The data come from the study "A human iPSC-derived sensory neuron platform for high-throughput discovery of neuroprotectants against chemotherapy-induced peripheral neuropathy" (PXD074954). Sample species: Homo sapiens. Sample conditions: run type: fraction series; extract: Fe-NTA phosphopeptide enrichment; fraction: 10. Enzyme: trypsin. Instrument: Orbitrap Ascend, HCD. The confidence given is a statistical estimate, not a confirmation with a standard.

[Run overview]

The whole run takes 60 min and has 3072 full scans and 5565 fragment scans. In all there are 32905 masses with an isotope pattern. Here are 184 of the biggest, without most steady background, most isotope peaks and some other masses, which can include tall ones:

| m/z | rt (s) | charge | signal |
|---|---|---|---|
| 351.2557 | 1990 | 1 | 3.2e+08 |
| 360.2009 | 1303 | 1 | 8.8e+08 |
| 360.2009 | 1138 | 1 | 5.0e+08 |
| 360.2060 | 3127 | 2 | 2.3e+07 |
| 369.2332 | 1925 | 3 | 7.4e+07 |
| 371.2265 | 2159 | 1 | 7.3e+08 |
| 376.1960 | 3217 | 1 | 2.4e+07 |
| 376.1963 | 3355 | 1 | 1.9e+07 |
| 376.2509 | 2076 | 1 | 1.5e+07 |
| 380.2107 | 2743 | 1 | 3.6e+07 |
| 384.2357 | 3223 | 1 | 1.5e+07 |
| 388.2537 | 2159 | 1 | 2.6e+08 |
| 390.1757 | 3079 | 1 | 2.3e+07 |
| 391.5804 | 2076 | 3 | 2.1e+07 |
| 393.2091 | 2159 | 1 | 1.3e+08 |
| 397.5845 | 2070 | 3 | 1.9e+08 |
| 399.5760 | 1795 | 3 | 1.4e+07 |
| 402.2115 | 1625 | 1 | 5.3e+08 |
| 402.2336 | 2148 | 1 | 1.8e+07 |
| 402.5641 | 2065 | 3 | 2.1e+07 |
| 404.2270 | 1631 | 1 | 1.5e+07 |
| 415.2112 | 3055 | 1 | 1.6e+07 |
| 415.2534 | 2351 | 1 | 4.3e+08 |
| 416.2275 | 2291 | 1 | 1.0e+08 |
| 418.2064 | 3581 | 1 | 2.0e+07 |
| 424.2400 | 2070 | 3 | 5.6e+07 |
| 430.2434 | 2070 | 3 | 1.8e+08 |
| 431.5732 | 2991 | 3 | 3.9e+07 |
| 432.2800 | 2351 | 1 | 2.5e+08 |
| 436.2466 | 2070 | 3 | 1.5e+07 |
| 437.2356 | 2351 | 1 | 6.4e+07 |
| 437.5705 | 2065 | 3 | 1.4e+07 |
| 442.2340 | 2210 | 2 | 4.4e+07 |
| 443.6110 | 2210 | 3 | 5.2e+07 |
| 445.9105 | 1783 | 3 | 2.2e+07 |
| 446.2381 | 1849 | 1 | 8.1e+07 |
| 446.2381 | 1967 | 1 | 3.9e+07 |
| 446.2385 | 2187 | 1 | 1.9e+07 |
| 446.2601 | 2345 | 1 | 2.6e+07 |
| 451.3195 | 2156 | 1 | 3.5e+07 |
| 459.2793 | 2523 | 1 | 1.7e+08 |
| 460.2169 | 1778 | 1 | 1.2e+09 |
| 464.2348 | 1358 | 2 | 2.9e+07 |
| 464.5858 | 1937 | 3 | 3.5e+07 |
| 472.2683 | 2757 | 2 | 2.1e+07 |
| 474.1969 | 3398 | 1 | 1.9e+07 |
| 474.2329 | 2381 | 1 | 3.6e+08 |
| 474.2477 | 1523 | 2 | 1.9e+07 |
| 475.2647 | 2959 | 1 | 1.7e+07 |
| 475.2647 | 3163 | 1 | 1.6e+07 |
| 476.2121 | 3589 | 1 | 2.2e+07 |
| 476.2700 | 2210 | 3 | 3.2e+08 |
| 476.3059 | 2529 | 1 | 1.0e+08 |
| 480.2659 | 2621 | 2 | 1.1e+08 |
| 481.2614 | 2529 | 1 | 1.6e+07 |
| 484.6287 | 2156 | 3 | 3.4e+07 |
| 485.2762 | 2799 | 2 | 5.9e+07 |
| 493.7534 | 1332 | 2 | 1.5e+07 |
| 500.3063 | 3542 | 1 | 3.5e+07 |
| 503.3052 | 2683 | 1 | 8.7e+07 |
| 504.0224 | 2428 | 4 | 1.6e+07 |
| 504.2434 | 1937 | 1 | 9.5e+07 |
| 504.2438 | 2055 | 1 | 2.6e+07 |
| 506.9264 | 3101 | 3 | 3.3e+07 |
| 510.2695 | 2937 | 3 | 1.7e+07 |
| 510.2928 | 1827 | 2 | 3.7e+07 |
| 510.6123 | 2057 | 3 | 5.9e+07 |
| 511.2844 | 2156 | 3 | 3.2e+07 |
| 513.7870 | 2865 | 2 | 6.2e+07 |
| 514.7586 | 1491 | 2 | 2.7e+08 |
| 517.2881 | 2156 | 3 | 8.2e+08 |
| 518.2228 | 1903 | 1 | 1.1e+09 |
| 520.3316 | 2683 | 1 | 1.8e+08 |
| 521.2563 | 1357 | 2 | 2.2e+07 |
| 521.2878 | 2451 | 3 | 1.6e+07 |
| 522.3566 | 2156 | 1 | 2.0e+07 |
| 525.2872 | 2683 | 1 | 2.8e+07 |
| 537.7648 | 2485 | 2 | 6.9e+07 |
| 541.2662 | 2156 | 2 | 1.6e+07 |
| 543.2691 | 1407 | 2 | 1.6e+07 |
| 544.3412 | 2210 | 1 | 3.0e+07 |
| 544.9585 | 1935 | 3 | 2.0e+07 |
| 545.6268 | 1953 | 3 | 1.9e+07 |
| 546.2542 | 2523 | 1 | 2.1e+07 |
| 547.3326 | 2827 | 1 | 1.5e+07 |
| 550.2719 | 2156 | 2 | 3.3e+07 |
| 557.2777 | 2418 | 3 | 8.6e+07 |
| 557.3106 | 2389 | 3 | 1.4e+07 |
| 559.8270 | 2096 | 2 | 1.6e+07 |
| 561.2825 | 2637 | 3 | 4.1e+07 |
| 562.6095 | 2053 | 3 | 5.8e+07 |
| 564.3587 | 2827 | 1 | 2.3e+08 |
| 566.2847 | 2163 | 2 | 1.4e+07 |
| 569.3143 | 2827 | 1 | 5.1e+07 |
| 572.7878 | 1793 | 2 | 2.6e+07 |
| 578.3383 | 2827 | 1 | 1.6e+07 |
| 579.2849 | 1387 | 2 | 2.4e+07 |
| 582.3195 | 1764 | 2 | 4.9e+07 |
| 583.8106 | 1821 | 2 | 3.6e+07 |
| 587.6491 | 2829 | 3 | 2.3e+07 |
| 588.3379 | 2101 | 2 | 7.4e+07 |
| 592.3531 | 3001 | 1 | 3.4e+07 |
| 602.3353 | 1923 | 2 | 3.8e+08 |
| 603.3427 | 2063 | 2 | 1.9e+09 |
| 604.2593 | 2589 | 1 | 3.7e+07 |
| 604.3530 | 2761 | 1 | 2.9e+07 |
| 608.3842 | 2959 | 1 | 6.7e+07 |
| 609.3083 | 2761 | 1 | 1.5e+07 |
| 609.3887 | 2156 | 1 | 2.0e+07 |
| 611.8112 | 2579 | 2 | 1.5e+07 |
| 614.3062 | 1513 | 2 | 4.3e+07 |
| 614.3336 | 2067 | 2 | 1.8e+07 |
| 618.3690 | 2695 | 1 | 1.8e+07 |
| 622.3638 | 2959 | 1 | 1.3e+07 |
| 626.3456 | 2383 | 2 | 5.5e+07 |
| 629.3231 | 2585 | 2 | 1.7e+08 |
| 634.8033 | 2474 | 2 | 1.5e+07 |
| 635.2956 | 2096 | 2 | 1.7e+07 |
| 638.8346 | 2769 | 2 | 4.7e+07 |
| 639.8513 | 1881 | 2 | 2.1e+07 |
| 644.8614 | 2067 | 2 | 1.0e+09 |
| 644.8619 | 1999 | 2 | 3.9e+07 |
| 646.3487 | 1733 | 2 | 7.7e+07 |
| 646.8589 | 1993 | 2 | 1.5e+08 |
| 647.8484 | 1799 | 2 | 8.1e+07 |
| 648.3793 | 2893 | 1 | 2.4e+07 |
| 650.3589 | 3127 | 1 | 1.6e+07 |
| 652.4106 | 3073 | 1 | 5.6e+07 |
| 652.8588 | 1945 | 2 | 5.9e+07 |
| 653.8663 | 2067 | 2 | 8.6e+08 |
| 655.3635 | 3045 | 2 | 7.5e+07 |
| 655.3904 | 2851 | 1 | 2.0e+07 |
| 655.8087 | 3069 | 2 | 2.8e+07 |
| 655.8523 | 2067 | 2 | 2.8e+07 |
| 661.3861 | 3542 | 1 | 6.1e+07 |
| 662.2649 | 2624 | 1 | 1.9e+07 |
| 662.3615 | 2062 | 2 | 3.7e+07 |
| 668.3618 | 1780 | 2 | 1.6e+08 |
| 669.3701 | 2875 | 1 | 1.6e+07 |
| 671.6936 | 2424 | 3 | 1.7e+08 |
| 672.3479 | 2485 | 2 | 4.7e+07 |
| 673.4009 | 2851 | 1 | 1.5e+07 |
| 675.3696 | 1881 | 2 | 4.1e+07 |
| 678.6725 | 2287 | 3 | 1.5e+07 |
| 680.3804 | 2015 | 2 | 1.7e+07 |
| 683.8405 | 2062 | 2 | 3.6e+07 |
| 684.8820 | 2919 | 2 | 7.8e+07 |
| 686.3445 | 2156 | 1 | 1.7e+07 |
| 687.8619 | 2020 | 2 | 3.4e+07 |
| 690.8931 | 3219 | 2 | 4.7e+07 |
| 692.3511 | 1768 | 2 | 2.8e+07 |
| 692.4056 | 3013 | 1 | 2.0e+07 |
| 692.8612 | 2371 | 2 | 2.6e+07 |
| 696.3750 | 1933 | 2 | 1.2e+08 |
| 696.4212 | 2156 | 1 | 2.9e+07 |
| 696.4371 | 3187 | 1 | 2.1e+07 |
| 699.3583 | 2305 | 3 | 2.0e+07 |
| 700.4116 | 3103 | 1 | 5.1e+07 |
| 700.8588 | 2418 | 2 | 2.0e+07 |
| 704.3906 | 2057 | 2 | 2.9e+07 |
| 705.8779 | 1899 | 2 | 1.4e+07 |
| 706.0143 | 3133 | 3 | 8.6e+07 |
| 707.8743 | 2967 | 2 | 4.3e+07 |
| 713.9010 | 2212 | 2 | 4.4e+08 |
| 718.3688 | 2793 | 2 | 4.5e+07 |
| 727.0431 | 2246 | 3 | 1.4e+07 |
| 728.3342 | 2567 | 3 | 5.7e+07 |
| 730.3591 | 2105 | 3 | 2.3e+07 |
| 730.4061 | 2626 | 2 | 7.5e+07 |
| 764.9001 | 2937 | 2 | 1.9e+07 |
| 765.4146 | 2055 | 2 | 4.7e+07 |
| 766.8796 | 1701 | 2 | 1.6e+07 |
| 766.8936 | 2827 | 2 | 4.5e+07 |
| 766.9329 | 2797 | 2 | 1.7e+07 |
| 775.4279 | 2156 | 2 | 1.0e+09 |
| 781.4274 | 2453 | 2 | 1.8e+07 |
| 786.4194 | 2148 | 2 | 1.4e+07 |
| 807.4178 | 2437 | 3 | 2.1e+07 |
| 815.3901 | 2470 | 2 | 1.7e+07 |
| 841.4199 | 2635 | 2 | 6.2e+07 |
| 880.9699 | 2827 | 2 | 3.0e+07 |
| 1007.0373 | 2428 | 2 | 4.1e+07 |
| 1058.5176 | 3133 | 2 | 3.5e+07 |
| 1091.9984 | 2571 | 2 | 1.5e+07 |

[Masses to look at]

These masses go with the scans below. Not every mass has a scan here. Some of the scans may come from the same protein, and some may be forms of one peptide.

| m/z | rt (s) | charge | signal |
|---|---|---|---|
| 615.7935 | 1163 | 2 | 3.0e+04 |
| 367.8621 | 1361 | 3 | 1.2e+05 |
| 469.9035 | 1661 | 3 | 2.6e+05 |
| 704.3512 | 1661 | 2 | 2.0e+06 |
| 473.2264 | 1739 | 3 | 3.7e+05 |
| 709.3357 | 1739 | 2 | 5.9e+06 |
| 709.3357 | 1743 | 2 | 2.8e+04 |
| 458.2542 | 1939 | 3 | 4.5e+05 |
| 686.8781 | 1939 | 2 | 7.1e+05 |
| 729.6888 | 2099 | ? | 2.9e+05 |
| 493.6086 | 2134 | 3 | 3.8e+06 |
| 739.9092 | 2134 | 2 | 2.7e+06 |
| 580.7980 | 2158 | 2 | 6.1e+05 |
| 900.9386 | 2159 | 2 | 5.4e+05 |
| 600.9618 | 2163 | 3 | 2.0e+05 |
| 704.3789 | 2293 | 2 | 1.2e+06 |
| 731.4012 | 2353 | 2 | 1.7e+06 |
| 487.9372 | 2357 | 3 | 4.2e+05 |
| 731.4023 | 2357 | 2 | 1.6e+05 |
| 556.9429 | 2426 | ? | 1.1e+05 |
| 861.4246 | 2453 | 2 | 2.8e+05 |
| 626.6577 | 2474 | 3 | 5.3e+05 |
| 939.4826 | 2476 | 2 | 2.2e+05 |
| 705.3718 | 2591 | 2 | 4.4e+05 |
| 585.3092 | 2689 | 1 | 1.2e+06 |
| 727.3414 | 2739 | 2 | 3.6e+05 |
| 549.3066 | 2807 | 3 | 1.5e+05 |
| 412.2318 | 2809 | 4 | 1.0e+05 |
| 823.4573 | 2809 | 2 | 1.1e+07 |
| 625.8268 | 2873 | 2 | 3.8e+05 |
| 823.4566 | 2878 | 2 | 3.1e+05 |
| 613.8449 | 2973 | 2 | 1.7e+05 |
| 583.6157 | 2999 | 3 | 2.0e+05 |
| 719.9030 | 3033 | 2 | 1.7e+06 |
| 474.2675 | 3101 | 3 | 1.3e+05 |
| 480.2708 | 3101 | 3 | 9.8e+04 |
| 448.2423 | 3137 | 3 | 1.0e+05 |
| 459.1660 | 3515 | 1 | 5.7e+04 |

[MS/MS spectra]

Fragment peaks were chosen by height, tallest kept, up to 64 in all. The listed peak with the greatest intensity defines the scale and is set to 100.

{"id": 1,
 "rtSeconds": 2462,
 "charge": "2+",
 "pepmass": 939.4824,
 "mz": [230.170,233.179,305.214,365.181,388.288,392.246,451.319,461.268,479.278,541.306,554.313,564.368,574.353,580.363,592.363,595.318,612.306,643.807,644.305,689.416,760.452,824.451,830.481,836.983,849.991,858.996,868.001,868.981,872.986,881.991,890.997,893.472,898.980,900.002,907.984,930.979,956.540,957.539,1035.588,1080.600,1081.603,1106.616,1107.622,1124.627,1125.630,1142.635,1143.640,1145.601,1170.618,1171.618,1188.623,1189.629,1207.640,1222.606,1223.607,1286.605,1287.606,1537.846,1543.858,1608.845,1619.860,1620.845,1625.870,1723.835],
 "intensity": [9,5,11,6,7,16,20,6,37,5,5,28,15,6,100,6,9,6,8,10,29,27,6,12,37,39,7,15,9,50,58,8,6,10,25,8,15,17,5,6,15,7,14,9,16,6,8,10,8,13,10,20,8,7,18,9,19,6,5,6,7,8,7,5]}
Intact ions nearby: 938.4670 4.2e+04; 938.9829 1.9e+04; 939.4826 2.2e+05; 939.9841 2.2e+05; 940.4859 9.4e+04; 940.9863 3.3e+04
Leading candidate: (tmtpro)-SSLPPTS(ph)PM(ox)EK(tmtpro)
Assignment confidence: 95%
Assignments:
305.214	whole tag
392.246	b1
451.319	y1
461.268	b2-H2O
479.278	b2
564.368	a3
574.353	b3-H2O
580.363	y2
592.363	b3
643.807	y8^2
644.305	y8^2 iso1
689.416	b4
760.452	y4-CH4SO
824.451	y4
893.472	y5-H3PO4
956.540	b7-H3PO4
957.539	b7-H3PO4 iso1
1188.623	y8-H3PO4
1222.606	y8-CH4SO
1286.605	y8

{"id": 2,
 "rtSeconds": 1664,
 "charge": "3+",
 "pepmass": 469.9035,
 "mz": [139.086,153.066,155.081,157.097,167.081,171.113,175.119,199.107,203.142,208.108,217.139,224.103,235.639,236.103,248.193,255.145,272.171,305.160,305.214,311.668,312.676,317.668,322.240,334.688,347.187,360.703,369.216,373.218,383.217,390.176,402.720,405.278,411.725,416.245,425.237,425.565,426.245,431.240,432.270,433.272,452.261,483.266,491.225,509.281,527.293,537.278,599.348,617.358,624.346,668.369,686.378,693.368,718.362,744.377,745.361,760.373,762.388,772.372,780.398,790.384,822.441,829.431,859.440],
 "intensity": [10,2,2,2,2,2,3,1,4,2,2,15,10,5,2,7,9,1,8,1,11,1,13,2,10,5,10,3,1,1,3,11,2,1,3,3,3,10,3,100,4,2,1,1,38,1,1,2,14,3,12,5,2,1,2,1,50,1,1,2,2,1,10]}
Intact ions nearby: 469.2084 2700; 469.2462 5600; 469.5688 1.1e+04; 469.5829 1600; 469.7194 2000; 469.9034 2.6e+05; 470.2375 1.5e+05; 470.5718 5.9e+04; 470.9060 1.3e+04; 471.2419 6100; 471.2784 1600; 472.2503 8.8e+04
Leading candidate: (tmtpro)-QPSS(ph)PGPTPR
Assignment confidence: 98%
Assignments:
155.081	int PG
171.113	int PT-CO
175.119	y1
199.107	int PT
235.639	y4^2
255.145	y2-NH3
272.171	y2
305.214	whole tag
312.676	y6^2
347.187	y7-H3PO4^2
373.218	y3
405.278	a1
433.272	b1
452.261	y4-H2O
509.281	y5-H2O
527.293	y5
599.348	b3-H2O
617.358	b3
624.346	y6
686.378	b4-H3PO4
693.368	y7-H3PO4
780.398	y8-H3PO4

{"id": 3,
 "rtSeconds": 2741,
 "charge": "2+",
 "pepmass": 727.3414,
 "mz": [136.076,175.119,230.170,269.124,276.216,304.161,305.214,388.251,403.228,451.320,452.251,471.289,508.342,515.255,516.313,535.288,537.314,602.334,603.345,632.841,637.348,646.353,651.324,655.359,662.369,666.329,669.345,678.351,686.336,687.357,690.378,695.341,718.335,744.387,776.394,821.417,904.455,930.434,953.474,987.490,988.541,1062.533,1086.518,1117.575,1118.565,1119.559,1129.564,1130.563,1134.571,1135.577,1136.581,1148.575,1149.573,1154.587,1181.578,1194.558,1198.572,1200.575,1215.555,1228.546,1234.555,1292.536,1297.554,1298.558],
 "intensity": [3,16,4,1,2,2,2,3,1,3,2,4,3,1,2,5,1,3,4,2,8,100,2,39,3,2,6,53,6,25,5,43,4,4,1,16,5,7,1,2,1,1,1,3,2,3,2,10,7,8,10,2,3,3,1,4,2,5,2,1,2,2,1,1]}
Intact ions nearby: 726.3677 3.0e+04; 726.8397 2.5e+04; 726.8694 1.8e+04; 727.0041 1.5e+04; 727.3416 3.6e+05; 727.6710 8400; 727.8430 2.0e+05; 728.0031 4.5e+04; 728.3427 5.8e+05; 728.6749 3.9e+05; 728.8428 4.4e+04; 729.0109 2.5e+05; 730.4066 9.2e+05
Leading candidate: (tmtpro)-M(ox)T(ph)MSSLVER
Assignment confidence: 99%
Assignments:
175.119	y1
304.161	y2
305.214	whole tag
403.228	y3
452.251	b1
516.313	y4
535.288	b2-H3PO4
603.345	y5
666.329	b3-H3PO4
678.351	precursor-H3PO4^2
690.378	y6
695.341	precursor-CH4SO^2
718.335	precursor-H2O^2
821.417	y7
904.455	y8-H3PO4
953.474	b6-H3PO4
1086.518	b7-CH4SO
1181.578	b8-H3PO4

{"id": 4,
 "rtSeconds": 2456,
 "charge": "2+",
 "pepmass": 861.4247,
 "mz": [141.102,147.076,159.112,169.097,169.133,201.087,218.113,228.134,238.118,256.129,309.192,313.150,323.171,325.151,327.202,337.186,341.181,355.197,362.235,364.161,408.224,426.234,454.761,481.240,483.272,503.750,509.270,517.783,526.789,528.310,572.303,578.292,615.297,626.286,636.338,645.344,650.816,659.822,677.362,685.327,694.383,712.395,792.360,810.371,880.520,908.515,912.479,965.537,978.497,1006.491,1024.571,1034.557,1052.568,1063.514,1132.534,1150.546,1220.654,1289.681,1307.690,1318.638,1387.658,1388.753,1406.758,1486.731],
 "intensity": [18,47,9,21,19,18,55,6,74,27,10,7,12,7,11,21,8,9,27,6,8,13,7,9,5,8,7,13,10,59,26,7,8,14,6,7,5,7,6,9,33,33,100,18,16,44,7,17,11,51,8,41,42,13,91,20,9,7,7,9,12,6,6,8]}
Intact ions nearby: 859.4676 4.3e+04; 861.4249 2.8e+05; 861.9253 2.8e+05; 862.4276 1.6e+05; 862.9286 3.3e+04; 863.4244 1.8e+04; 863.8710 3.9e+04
Leading candidate: (tmtpro)-GPS(ph)PSPVGSPASVAQ
Assignment confidence: 99%
Assignments:
141.102	int PA-CO
147.076	y1
169.097	int PA
201.087	y2-NH3
218.113	y2
238.118	int SPA-H2O
256.129	int SPA
313.150	int GSPA
341.181	int SPVG
355.197	int PASV
362.235	b1
426.234	int PASVA
509.270	int PVGSPA
528.310	b3-H3PO4
572.303	y6
626.286	b3
712.395	b5-H3PO4
792.360	b5-H2O
810.371	b5
908.515	b7-H3PO4
912.479	y10
965.537	b8-H3PO4
978.497	a7
1006.491	b7
1052.568	b9-H3PO4
1063.514	b8
1132.534	b9-H2O
1150.546	b9
1220.654	b11-H3PO4
1307.690	b12-H3PO4
1318.638	b11
1387.658	b12-H2O
1406.758	b13-H3PO4
1486.731	b13-H2O

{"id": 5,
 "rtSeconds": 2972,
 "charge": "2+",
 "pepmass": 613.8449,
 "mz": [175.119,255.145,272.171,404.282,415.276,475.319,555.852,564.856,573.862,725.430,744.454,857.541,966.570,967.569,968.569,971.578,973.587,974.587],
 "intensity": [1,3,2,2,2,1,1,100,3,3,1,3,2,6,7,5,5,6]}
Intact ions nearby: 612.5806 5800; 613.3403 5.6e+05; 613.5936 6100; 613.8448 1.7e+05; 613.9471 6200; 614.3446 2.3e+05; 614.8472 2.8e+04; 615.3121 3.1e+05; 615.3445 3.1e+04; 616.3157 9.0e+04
Leading candidate: (tmtpro)-VATVS(ph)LPR
Assignment confidence: 65%
Next best: (tmtpro)-VAT(ph)VSLPR 35%
Positional isomers that this scan does not fully resolve.
Assignments (best match):
175.119	y1
255.145	y2-NH3
272.171	y2
404.282	b1
475.319	b2
564.856	precursor-H3PO4^2
725.430	y7-H3PO4
744.454	b5-H3PO4
857.541	b6-H3PO4

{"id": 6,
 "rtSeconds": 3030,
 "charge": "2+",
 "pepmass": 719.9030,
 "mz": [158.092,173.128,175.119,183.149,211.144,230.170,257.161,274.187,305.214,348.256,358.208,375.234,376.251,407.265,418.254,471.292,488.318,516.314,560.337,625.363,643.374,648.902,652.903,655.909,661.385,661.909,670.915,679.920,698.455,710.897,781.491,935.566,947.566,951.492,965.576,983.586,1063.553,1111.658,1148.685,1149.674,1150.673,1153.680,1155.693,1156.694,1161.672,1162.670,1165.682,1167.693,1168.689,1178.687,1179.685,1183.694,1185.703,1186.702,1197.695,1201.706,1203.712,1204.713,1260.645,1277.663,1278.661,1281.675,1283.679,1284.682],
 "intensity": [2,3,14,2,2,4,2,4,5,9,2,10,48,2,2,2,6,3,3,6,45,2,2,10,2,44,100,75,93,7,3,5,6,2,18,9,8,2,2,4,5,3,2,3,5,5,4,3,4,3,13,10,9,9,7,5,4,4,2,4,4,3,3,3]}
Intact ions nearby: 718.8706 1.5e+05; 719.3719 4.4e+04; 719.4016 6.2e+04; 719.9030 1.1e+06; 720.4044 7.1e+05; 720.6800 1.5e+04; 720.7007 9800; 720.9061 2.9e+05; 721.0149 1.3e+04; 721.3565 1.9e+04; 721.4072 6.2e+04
Leading candidate: (tmtpro)-APST(ph)PLLTVR
Assignment confidence: 99%
Assignments:
158.092	y1-NH3
175.119	y1
183.149	int PL-CO
211.144	int PL
257.161	y2-NH3
274.187	y2
305.214	whole tag
348.256	a1
358.208	y3-NH3
375.234	y3
376.251	b1
471.292	y4-NH3
488.318	y4
560.337	b3
643.374	b4-H3PO4
670.915	precursor-H3PO4^2
698.455	y6
710.897	precursor-H2O^2
781.491	y7-H3PO4
951.492	b6
965.576	y9-H3PO4
1063.553	y9

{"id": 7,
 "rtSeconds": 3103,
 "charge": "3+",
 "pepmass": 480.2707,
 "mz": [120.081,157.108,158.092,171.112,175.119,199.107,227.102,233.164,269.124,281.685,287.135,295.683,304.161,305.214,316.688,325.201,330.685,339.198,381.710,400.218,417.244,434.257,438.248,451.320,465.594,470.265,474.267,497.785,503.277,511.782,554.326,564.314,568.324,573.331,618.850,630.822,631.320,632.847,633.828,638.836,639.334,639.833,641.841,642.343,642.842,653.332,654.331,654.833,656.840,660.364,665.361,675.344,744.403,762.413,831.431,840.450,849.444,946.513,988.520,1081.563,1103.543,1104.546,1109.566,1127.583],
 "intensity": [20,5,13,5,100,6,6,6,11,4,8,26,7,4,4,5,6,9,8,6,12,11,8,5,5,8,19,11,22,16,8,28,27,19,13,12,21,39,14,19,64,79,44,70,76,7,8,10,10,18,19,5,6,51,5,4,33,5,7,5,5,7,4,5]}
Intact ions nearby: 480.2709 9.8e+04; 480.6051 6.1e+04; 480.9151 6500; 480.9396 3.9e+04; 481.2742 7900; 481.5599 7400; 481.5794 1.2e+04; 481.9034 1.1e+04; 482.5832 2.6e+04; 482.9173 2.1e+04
Leading candidate: (tmtpro)-ERSPTFLER
Assignment confidence: 99%
Assignments:
120.081	immonium F
157.108	y1-H2O
158.092	y1-NH3
171.112	int PT-CO
175.119	y1
199.107	int PT
287.135	y2-NH3
295.683	b2^2
304.161	y2
305.214	whole tag
330.685	b3-NH3^2
339.198	b3^2
381.710	y6^2
400.218	y3-NH3
417.244	y3
434.257	b1
438.248	b5^2
474.267	precursor-H2O^3
503.277	y8^2
511.782	b6^2
564.314	y4
568.324	b7^2
573.331	b2-NH3
632.847	b8^2
660.364	b3-NH3
665.361	y5
744.403	y6-H2O
762.413	y6
831.431	y7-H2O
849.444	y7
988.520	y8-NH3

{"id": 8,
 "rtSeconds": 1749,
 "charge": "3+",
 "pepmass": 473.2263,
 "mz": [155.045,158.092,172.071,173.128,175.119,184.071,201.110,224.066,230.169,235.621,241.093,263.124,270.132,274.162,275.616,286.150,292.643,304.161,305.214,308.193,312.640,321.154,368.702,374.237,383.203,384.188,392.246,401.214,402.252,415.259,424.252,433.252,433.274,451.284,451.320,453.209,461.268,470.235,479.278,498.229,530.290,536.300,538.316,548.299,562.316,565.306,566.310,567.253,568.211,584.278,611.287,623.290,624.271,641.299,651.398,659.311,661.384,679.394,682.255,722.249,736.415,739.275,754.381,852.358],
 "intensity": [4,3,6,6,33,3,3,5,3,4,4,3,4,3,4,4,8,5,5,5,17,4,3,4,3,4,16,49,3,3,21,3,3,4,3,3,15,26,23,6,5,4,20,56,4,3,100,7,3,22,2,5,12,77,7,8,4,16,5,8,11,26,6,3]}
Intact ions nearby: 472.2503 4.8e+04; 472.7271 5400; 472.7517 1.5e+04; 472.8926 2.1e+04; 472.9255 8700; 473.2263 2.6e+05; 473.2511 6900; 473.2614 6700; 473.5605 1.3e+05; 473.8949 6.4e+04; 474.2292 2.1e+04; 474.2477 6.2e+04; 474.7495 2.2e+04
Leading candidate: (tmtpro)-SSSLGNS(ph)PER
Assignment confidence: 99%
Assignments:
158.092	y1-NH3
172.071	int GN
175.119	y1
201.110	y3^2
235.621	y4-H3PO4^2
286.150	y2-H2O
292.643	y5-H3PO4^2
304.161	y2
305.214	whole tag
321.154	y6-H3PO4^2
383.203	y3-H2O
384.188	y3-NH3
392.246	b1
401.214	y3
451.284	a2
461.268	b2-H2O
470.235	y4-H3PO4
479.278	b2
538.316	a3
548.299	b3-H2O
566.310	b3
568.211	y4
584.278	y5-H3PO4
641.299	y6-H3PO4
651.398	a4
661.384	b4-H2O
679.394	b4
682.255	y5
722.249	y6-NH3
736.415	b5
739.275	y6
754.381	y7-H3PO4
852.358	y7

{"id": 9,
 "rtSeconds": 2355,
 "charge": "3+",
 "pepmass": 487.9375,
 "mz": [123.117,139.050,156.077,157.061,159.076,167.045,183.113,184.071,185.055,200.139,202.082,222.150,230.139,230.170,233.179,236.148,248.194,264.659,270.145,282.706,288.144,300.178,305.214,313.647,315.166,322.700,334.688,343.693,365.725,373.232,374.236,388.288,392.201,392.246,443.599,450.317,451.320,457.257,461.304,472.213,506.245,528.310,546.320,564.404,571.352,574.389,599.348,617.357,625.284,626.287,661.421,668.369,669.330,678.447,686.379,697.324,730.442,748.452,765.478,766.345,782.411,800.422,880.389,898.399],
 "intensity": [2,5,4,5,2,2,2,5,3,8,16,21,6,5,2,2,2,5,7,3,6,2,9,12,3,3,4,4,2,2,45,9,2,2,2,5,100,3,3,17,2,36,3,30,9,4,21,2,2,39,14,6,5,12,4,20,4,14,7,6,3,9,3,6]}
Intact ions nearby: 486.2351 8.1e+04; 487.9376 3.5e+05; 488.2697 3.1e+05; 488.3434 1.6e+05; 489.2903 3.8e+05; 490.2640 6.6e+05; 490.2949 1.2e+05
Leading candidate: (tmtpro)-S(ph)PGASNLK(tmtpro)
Assignment confidence: 99%
Assignments:
159.076	int AS
184.071	int SN-H2O
202.082	int SN
282.706	y2^2
305.214	whole tag
315.166	int SNL
374.236	y4-H2O^2
451.320	y1
472.213	b1
528.310	b3-H3PO4
564.404	y2
599.348	b4-H3PO4
626.287	b3
661.421	y3-NH3
669.330	a4
678.447	y3
686.379	b5-H3PO4
697.324	b4
748.452	y4-NH3
765.478	y4
766.345	b5-H2O
800.422	b6-H3PO4
880.389	b6-H2O
898.399	b6

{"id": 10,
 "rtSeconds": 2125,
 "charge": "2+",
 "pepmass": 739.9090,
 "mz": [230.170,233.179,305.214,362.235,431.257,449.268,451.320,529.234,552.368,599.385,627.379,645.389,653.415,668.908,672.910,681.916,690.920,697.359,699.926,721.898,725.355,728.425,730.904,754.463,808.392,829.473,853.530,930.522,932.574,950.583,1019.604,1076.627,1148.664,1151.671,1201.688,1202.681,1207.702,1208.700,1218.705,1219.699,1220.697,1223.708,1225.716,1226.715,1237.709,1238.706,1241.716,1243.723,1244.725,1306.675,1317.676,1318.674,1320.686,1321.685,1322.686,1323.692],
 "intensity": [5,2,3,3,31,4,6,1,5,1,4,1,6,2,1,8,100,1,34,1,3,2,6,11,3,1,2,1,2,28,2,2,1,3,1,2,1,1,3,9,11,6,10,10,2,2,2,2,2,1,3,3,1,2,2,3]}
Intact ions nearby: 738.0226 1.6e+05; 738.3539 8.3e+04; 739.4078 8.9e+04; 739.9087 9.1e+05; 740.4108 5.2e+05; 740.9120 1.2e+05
Leading candidate: (tmtpro)-GS(ph)PVTTTK(tmtpro)
Assignment confidence: 99%
Assignments:
305.214	whole tag
362.235	b1
431.257	b2-H3PO4
451.320	y1
529.234	b2
552.368	y2
627.379	b4-H3PO4
653.415	y3
690.920	precursor-H3PO4^2
697.359	a4
725.355	b4
728.425	b5-H3PO4
730.904	precursor-H2O^2
754.463	y4
808.392	b5-H2O
829.473	b6-H3PO4
853.530	y5
930.522	b7-H3PO4
932.574	y6-H2O
950.583	y6
1019.604	y7-H3PO4

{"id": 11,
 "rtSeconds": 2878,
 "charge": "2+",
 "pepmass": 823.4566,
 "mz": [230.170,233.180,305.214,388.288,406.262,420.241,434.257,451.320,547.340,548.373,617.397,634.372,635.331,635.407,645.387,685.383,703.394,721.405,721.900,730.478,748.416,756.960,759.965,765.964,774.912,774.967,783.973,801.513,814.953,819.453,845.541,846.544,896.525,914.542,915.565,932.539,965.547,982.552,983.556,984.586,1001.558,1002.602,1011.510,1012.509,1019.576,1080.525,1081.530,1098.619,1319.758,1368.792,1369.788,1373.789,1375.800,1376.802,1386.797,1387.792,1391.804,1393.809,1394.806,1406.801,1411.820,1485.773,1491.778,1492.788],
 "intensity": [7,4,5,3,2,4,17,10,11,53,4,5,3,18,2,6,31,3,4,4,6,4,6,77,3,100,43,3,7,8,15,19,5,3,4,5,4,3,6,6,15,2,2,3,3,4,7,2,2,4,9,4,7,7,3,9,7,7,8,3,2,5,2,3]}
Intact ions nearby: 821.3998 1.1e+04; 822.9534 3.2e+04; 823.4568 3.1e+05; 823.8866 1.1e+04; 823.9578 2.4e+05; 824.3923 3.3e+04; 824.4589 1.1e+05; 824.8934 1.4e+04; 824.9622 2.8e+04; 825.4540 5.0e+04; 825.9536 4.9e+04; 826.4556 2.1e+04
Leading candidate: (tmtpro)-ELSS(ph)PISPK(tmtpro)
Assignment confidence: 98%
Assignments:
305.214	whole tag
406.262	a1
434.257	b1
451.320	y1
547.340	b2
548.373	y2
617.397	y3-H2O
634.372	b3
635.407	y3
703.394	b4-H3PO4
730.478	y4-H2O
845.541	y5
1011.510	b6
1012.509	b6 iso1
1080.525	b7-H2O

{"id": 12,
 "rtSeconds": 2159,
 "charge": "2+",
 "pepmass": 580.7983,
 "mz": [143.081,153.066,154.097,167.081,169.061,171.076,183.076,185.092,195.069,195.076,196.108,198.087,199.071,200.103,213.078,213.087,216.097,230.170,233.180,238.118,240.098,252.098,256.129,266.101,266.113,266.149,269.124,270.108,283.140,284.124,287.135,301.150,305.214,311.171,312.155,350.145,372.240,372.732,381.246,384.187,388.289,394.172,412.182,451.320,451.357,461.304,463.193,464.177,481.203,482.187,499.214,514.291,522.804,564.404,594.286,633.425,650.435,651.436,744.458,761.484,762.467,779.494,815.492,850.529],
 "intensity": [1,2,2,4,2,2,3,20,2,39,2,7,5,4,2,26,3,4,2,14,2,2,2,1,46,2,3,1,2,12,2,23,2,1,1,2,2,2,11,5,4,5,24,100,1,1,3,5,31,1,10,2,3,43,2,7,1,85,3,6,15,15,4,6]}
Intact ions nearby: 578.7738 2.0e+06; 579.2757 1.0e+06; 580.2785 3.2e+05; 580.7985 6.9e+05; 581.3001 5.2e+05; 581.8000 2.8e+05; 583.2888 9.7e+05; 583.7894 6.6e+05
Leading candidate: (ac)-S(ph)TAQSLK(tmtpro)
Assignment confidence: 70%
Next best: (ac)-ST(ph)AQSLK(tmtpro) 30%
Positional isomers that this scan does not fully resolve.
Assignments (best match):
198.087	int QS-H2O
200.103	int AQ
213.087	b2-H3PO4
216.097	int QS
269.124	int AQS-H2O
283.140	int TAQ-H2O
284.124	b3-H3PO4
287.135	int AQS
301.150	int TAQ
305.214	whole tag
381.246	y4-H2O^2
412.182	b4-H3PO4
451.320	y1
499.214	b5-H3PO4
564.404	y2
633.425	y3-H2O
651.436	y3
761.484	y4-H2O
762.467	y4-NH3
779.494	y4
850.529	y5

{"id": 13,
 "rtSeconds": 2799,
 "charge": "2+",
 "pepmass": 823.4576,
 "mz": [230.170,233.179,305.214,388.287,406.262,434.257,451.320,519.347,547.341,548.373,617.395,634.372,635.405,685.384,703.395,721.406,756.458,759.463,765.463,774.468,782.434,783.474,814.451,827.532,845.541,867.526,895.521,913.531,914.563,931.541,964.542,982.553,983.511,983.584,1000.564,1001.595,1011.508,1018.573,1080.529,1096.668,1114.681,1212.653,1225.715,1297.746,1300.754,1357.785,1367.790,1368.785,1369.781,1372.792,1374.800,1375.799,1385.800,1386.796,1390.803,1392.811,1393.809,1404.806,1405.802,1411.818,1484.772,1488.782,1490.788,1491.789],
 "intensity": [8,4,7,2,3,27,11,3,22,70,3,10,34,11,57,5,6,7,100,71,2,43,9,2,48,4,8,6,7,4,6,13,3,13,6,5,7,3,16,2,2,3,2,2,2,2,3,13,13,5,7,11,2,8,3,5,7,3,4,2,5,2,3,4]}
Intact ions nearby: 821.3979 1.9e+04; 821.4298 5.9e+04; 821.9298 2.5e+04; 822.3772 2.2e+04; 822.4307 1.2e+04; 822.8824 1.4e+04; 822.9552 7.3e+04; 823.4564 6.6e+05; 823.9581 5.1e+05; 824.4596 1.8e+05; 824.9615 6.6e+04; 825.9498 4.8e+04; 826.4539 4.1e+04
The same precursor as scan 11. The peaks in common include that scan's b1, b2, b3, b6, y1, y2, y3 and y5.
Leading candidate: (tmtpro)-ELSS(ph)PISPK(tmtpro)
Assignment confidence: 99%
Assignments:
305.214	whole tag
406.262	a1
434.257	b1
451.320	y1
519.347	a2
547.341	b2
548.373	y2
617.395	y3-H2O
634.372	b3
635.405	y3
703.395	b4-H3PO4
774.468	precursor-H3PO4^2
814.451	precursor-H2O^2
827.532	y5-H2O
845.541	y5
913.531	b6-H3PO4
914.563	y6-H3PO4
983.511	a6
1000.564	b7-H3PO4
1001.595	y7-H3PO4
1011.508	b6
1080.529	b7-H2O
1114.681	y8-H3PO4
1212.653	y8

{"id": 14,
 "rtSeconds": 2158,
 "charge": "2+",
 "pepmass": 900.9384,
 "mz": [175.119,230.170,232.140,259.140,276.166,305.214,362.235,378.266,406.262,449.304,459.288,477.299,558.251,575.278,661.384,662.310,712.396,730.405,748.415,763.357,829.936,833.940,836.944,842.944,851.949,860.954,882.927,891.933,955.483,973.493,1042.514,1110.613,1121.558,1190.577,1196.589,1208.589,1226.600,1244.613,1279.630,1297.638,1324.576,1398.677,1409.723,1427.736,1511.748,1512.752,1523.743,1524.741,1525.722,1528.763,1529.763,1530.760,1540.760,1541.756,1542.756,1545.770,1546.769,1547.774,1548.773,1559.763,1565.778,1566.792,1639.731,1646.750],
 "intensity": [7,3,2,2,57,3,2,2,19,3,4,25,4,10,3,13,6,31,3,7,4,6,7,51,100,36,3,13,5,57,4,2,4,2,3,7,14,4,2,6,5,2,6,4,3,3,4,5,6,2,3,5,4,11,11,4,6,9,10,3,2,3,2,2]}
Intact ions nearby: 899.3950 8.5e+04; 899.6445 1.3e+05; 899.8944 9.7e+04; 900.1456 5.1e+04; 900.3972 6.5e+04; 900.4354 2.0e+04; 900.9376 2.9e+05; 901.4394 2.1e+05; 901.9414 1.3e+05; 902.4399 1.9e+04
Leading candidate: (tmtpro)-TAPSS(ph)PLTSPSDTR
Assignment confidence: 99%
Assignments:
175.119	y1
259.140	y2-NH3
276.166	y2
305.214	whole tag
378.266	a1
406.262	b1
449.304	a2
459.288	b2-H2O
477.299	b2
558.251	y5-NH3
575.278	y5
661.384	b4
662.310	y6
730.405	b5-H3PO4
763.357	y7
851.949	precursor-H3PO4^2
891.933	precursor-H2O^2
955.483	y9-H2O
973.493	y9
1042.514	y10-H3PO4
1121.558	b8-H2O
1208.589	b9-H2O
1226.600	b9
1297.638	y13-H3PO4
1324.576	y12
1427.736	b12-H3PO4
1525.722	b12

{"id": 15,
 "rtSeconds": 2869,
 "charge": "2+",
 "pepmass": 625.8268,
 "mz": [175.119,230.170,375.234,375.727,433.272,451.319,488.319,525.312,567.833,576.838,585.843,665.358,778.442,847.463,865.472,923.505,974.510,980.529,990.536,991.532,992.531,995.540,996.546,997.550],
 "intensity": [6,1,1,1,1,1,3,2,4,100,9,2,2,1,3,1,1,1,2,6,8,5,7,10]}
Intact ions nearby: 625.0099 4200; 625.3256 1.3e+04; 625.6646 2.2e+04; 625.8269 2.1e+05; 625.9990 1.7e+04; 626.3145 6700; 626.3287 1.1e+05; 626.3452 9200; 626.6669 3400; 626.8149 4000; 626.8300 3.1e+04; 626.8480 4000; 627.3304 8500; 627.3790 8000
Leading candidate: (tmtpro)-GAYS(ph)LSIR
Assignment confidence: 98%
Assignments:
175.119	y1
375.234	y3
433.272	b2
488.319	y4
576.838	precursor-H3PO4^2
665.358	b4-H3PO4
778.442	b5-H3PO4
865.472	b6-H3PO4

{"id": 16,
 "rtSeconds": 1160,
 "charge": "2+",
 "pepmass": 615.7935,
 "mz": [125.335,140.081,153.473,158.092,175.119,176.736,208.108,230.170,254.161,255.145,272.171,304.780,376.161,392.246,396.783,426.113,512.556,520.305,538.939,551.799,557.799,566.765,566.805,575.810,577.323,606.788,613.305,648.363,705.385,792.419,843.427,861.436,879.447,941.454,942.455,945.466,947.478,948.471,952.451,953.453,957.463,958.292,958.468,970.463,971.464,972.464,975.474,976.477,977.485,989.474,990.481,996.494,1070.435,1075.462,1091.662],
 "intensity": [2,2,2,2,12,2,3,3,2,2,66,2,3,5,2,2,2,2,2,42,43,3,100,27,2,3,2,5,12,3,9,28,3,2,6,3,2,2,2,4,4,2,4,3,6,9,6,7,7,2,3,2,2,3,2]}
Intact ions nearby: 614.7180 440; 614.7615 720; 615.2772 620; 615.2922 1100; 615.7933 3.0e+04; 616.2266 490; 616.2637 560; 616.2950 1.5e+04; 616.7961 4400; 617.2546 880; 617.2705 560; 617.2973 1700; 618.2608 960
Leading candidate: (tmtpro)-SQGAGSS(ph)PR
Assignment confidence: 99%
Assignments:
158.092	y1-NH3
175.119	y1
254.161	y2-H2O
255.145	y2-NH3
272.171	y2
392.246	b1
520.305	b2
566.805	precursor-H3PO4^2
577.323	b3
606.788	precursor-H2O^2
613.305	y7-H3PO4
648.363	b4
705.385	b5
792.419	b6
861.436	b7-H3PO4

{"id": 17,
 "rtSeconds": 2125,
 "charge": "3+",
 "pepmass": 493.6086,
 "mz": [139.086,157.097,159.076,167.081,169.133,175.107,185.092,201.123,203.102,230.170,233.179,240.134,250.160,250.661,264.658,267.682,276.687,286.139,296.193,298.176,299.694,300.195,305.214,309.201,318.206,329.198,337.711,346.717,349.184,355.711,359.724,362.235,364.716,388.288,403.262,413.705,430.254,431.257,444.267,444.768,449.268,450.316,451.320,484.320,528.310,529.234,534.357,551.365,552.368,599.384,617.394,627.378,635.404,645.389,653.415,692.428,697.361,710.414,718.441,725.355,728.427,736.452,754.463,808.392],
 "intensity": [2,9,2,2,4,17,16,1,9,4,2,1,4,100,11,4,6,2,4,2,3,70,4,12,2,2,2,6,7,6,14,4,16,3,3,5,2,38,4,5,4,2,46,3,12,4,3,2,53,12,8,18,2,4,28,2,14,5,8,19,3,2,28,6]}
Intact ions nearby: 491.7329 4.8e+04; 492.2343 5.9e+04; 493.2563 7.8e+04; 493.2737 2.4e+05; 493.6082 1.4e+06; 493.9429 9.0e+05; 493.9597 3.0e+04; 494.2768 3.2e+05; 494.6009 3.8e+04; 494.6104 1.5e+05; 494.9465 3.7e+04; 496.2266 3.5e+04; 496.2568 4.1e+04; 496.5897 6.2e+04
The same neutral mass as scan 10, at another charge and at about the same time. Shared peaks include scan 10's b1, b2, b4, y1, y2, y3 and y4.
Leading candidate: (tmtpro)-GS(ph)PVTTTK(tmtpro)
Assignment confidence: 99%
Assignments:
267.682	y2-H2O^2
276.687	y2^2
298.176	int PVT
305.214	whole tag
318.206	y3-H2O^2
362.235	b1
431.257	b2-H3PO4
451.320	y1
528.310	b3-H3PO4
529.234	b2
534.357	y2-H2O
552.368	y2
627.378	b4-H3PO4
635.404	y3-H2O
653.415	y3
697.361	a4
725.355	b4
728.427	b5-H3PO4
736.452	y4-H2O
754.463	y4
808.392	b5-H2O

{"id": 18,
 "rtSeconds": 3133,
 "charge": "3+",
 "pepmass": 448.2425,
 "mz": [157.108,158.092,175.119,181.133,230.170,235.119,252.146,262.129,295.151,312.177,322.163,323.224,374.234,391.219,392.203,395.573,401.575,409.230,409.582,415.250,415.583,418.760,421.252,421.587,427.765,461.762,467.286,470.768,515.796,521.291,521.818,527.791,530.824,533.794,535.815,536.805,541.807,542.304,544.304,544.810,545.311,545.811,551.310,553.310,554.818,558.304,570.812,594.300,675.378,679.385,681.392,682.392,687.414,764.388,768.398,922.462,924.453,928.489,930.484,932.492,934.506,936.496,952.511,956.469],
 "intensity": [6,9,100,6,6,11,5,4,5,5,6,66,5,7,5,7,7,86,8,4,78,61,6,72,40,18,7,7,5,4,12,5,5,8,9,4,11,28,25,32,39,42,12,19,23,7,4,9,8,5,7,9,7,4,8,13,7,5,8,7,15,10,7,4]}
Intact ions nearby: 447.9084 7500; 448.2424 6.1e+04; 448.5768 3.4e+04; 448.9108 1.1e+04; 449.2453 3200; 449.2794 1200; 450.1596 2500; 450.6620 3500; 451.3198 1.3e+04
Leading candidate: no confident match

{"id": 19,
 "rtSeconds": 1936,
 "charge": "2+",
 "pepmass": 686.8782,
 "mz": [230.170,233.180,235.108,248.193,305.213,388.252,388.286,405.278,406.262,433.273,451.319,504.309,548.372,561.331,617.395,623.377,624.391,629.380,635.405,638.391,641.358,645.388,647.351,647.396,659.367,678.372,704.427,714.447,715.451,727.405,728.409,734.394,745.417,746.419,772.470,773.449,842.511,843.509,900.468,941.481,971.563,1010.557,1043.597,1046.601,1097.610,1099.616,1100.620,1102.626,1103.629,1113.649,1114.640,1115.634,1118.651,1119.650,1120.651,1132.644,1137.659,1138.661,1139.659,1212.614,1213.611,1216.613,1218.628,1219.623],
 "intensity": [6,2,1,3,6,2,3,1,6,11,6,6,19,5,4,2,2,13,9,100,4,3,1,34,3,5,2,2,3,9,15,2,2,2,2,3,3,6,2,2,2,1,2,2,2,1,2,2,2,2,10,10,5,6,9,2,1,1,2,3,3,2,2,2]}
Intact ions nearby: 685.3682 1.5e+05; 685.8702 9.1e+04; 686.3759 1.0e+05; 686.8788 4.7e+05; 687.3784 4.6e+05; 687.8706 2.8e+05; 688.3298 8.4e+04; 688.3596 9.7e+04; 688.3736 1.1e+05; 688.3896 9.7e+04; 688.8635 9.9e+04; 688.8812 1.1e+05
Leading candidate: (tmtpro)-QAGPS(ph)PK(tmtpro)
Assignment confidence: 99%
Assignments:
305.213	whole tag
405.278	a1
433.273	b1
451.319	y1
504.309	b2
548.372	y2
561.331	b3
617.395	y3-H3PO4
641.358	b4-NH3
714.447	y4-H3PO4
727.405	b5-H3PO4
842.511	y6-H3PO4

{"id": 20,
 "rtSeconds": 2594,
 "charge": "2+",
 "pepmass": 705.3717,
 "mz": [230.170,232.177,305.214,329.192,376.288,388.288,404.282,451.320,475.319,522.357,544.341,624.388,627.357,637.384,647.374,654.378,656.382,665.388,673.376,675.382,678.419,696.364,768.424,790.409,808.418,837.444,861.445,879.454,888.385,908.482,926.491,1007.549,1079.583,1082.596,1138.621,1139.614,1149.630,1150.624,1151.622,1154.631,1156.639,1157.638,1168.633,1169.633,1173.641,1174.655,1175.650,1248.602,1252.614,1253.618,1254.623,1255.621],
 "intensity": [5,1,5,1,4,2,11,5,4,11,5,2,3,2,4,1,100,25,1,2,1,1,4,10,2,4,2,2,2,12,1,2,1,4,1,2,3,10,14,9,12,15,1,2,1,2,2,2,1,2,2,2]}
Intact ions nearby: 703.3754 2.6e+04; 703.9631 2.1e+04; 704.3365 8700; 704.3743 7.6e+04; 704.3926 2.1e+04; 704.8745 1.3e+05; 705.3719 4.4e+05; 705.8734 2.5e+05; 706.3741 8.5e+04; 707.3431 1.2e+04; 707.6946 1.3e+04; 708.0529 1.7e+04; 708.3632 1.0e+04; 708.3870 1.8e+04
Leading candidate: (tmtpro)-VAS(ph)MDAK(tmtpro)
Assignment confidence: 99%
Assignments:
305.214	whole tag
376.288	a1
404.282	b1
451.320	y1
475.319	b2
522.357	y2
544.341	b3-H3PO4
637.384	y3
656.382	precursor-H3PO4^2
675.382	b4-H3PO4
696.364	precursor-H2O^2
768.424	y4
790.409	b5-H3PO4
837.444	y5-H3PO4
861.445	b6-H3PO4
888.385	b5
908.482	y6-H3PO4

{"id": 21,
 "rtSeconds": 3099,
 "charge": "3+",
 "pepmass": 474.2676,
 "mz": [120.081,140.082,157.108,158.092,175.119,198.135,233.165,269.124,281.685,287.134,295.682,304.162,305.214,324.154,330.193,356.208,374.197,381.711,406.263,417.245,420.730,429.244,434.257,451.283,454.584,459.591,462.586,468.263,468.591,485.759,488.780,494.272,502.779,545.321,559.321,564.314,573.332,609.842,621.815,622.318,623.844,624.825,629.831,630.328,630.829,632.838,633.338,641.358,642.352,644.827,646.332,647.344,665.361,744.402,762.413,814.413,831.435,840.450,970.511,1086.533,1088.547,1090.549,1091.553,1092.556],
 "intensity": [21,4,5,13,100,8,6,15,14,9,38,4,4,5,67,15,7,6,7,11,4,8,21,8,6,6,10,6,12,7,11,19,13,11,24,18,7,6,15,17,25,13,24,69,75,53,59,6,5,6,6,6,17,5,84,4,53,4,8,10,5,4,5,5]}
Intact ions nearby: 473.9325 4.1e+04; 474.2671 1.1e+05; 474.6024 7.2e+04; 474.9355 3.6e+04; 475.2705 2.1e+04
Compared with scan 7, the neutral mass is about 18.01 Da lighter. The peaks in common include that scan's b2^2, y1, y2, y3, y4, y5, y6 and y6^2. Shifted by that mass, divided by the ion's charge: that scan's b3^2 to 330.193, b5^2 to 429.244, b6^2 to 502.779, b7^2 to 559.321, b8^2 to 623.844.
Leading candidate: (tmtpro)-ERS(-h2o)PTFLER
Assignment confidence: 90%
Assignments:
120.081	immonium F
157.108	y1-H2O
158.092	y1-NH3
175.119	y1
287.134	y2-NH3
295.682	b2^2
304.162	y2
305.214	whole tag
330.193	b3^2
381.711	y6^2
406.263	a1
417.245	y3
420.730	b5-NH3^2
429.244	b5^2
434.257	b1
468.263	precursor-H2O^3
468.591	precursor-NH3^3
485.759	y8-NH3^2
494.272	y8^2
502.779	b6^2
559.321	b7^2
564.314	y4
573.332	b2-NH3
623.844	b8^2
642.352	b3-NH3
647.344	y5-H2O
665.361	y5
744.402	y6-H2O
762.413	y6
814.413	y7-NH3
831.435	y7
840.450	b5-NH3
970.511	y8-NH3

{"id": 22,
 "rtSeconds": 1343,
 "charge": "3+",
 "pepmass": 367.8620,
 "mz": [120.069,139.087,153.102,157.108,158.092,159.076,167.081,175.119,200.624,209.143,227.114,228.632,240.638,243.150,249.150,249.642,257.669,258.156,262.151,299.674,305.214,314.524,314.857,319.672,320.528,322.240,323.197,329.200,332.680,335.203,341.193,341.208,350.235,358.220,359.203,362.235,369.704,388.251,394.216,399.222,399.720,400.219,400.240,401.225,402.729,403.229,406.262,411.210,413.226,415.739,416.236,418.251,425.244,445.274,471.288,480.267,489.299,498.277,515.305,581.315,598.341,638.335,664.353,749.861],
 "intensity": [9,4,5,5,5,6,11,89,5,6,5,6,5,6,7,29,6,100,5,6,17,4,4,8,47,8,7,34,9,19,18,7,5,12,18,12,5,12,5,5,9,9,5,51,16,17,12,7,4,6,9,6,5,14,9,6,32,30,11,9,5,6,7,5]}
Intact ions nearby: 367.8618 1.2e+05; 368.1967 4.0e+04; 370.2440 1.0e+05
Leading candidate: no confident match

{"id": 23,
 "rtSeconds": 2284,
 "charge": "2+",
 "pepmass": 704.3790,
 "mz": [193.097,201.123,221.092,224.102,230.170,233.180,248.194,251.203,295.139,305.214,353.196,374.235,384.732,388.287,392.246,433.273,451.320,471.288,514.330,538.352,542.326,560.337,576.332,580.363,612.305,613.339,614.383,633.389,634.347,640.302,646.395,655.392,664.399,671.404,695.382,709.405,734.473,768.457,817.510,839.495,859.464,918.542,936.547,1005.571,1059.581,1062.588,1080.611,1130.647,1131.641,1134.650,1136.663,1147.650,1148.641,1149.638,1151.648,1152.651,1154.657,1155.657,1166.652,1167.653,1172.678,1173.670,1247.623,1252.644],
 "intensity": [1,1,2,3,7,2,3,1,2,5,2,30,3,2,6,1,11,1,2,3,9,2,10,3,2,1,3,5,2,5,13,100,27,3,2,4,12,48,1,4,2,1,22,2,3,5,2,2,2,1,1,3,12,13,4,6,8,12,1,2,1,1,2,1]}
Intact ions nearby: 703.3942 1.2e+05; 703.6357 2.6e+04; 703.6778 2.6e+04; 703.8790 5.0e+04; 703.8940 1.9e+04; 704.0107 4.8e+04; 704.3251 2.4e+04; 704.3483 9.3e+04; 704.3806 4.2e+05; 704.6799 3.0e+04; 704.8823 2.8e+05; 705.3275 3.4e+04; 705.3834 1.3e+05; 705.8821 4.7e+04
Leading candidate: (tmtpro)-S(ph)PAPGYK(tmtpro)
Assignment confidence: 99%
Assignments:
193.097	int GY-CO
221.092	int GY
305.214	whole tag
384.732	y4^2
451.320	y1
471.288	b2-H3PO4
542.326	b3-H3PO4
612.305	a3
614.383	y2
640.302	b3
655.392	precursor-H3PO4^2
671.404	y3
768.457	y4
839.495	y5
859.464	b6-H3PO4
936.547	y6

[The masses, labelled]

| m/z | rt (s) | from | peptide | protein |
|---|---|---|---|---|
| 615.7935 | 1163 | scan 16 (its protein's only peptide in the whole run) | (tmtpro)-SQGAGSS(ph)PR | ZNF414 (rests on one peptide) |
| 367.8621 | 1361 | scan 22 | unlabelled | - |
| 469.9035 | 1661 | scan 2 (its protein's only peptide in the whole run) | (tmtpro)-QPSS(ph)PGPTPR | SNTA1 (rests on one peptide) |
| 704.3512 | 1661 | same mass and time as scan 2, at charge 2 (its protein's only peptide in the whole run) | (tmtpro)-QPSS(ph)PGPTPR | SNTA1 (rests on one peptide) |
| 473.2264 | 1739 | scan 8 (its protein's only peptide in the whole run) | (tmtpro)-SSSLGNS(ph)PER | ATAT1 (rests on one peptide) |
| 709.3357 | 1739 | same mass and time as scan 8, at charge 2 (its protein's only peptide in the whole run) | (tmtpro)-SSSLGNS(ph)PER | ATAT1 (rests on one peptide) |
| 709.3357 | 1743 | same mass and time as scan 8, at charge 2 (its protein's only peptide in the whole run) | (tmtpro)-SSSLGNS(ph)PER | ATAT1 (rests on one peptide) |
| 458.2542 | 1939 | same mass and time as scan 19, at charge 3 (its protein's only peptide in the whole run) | (tmtpro)-QAGPS(ph)PK(tmtpro) | DISP2 (rests on one peptide) |
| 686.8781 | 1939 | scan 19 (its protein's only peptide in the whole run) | (tmtpro)-QAGPS(ph)PK(tmtpro) | DISP2 (rests on one peptide) |
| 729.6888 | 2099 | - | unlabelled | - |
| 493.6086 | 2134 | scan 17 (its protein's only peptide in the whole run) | (tmtpro)-GS(ph)PVTTTK(tmtpro) | GPRIN1 (rests on one peptide) |
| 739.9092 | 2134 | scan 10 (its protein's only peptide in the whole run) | (tmtpro)-GS(ph)PVTTTK(tmtpro) | GPRIN1 (rests on one peptide) |
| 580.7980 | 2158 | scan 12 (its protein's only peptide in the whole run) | (ac)-S(ph)TAQSLK(tmtpro) (site uncertain) | ACYP2 (rests on one peptide) |
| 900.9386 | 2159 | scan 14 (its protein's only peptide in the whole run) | (tmtpro)-TAPSS(ph)PLTSPSDTR | TEX2 (rests on one peptide) |
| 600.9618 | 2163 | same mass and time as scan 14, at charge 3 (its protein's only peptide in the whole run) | (tmtpro)-TAPSS(ph)PLTSPSDTR | TEX2 (rests on one peptide) |
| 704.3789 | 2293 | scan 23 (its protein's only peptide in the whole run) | (tmtpro)-S(ph)PAPGYK(tmtpro) | ZNF668 (rests on one peptide) |
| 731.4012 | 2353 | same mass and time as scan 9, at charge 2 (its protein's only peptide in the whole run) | (tmtpro)-S(ph)PGASNLK(tmtpro) | NFKB2 (rests on one peptide) |
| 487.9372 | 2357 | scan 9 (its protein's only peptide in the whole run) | (tmtpro)-S(ph)PGASNLK(tmtpro) | NFKB2 (rests on one peptide) |
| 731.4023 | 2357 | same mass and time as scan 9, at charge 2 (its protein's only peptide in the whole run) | (tmtpro)-S(ph)PGASNLK(tmtpro) | NFKB2 (rests on one peptide) |
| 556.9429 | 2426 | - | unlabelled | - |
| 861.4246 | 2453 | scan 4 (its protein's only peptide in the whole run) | (tmtpro)-GPS(ph)PSPVGSPASVAQ | ARID1A (rests on one peptide) |
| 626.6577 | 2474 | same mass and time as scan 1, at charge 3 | (tmtpro)-SSLPPTS(ph)PM(ox)EK(tmtpro) | NHSL2 |
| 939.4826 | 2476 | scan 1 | (tmtpro)-SSLPPTS(ph)PM(ox)EK(tmtpro) | NHSL2 |
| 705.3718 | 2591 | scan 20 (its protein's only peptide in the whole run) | (tmtpro)-VAS(ph)MDAK(tmtpro) | NACAD (rests on one peptide) |
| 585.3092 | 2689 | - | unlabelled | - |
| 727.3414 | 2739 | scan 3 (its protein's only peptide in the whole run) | (tmtpro)-M(ox)T(ph)MSSLVER | SBF1 (rests on one peptide) |
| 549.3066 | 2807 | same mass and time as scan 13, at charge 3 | (tmtpro)-ELSS(ph)PISPK(tmtpro) | MAP1A |
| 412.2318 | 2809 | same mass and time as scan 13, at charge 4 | (tmtpro)-ELSS(ph)PISPK(tmtpro) | MAP1A |
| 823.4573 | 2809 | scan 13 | (tmtpro)-ELSS(ph)PISPK(tmtpro) | MAP1A |
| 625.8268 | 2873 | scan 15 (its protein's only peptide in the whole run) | (tmtpro)-GAYS(ph)LSIR | FYN (or a close relative) (rests on one peptide) |
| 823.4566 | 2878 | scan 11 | (tmtpro)-ELSS(ph)PISPK(tmtpro) | MAP1A |
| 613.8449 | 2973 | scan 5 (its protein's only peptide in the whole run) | (tmtpro)-VATVS(ph)LPR (site uncertain) | Trypsin (P00761) of Sus scrofa, a contaminant (rests on one peptide) |
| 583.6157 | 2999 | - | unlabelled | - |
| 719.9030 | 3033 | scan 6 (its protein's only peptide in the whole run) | (tmtpro)-APST(ph)PLLTVR | EIF2A (rests on one peptide) |
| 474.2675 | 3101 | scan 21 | (tmtpro)-ERS(-h2o)PTFLER | SLC4A4 |
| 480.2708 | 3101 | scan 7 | (tmtpro)-ERSPTFLER | SLC4A4 |
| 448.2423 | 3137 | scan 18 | unlabelled | - |
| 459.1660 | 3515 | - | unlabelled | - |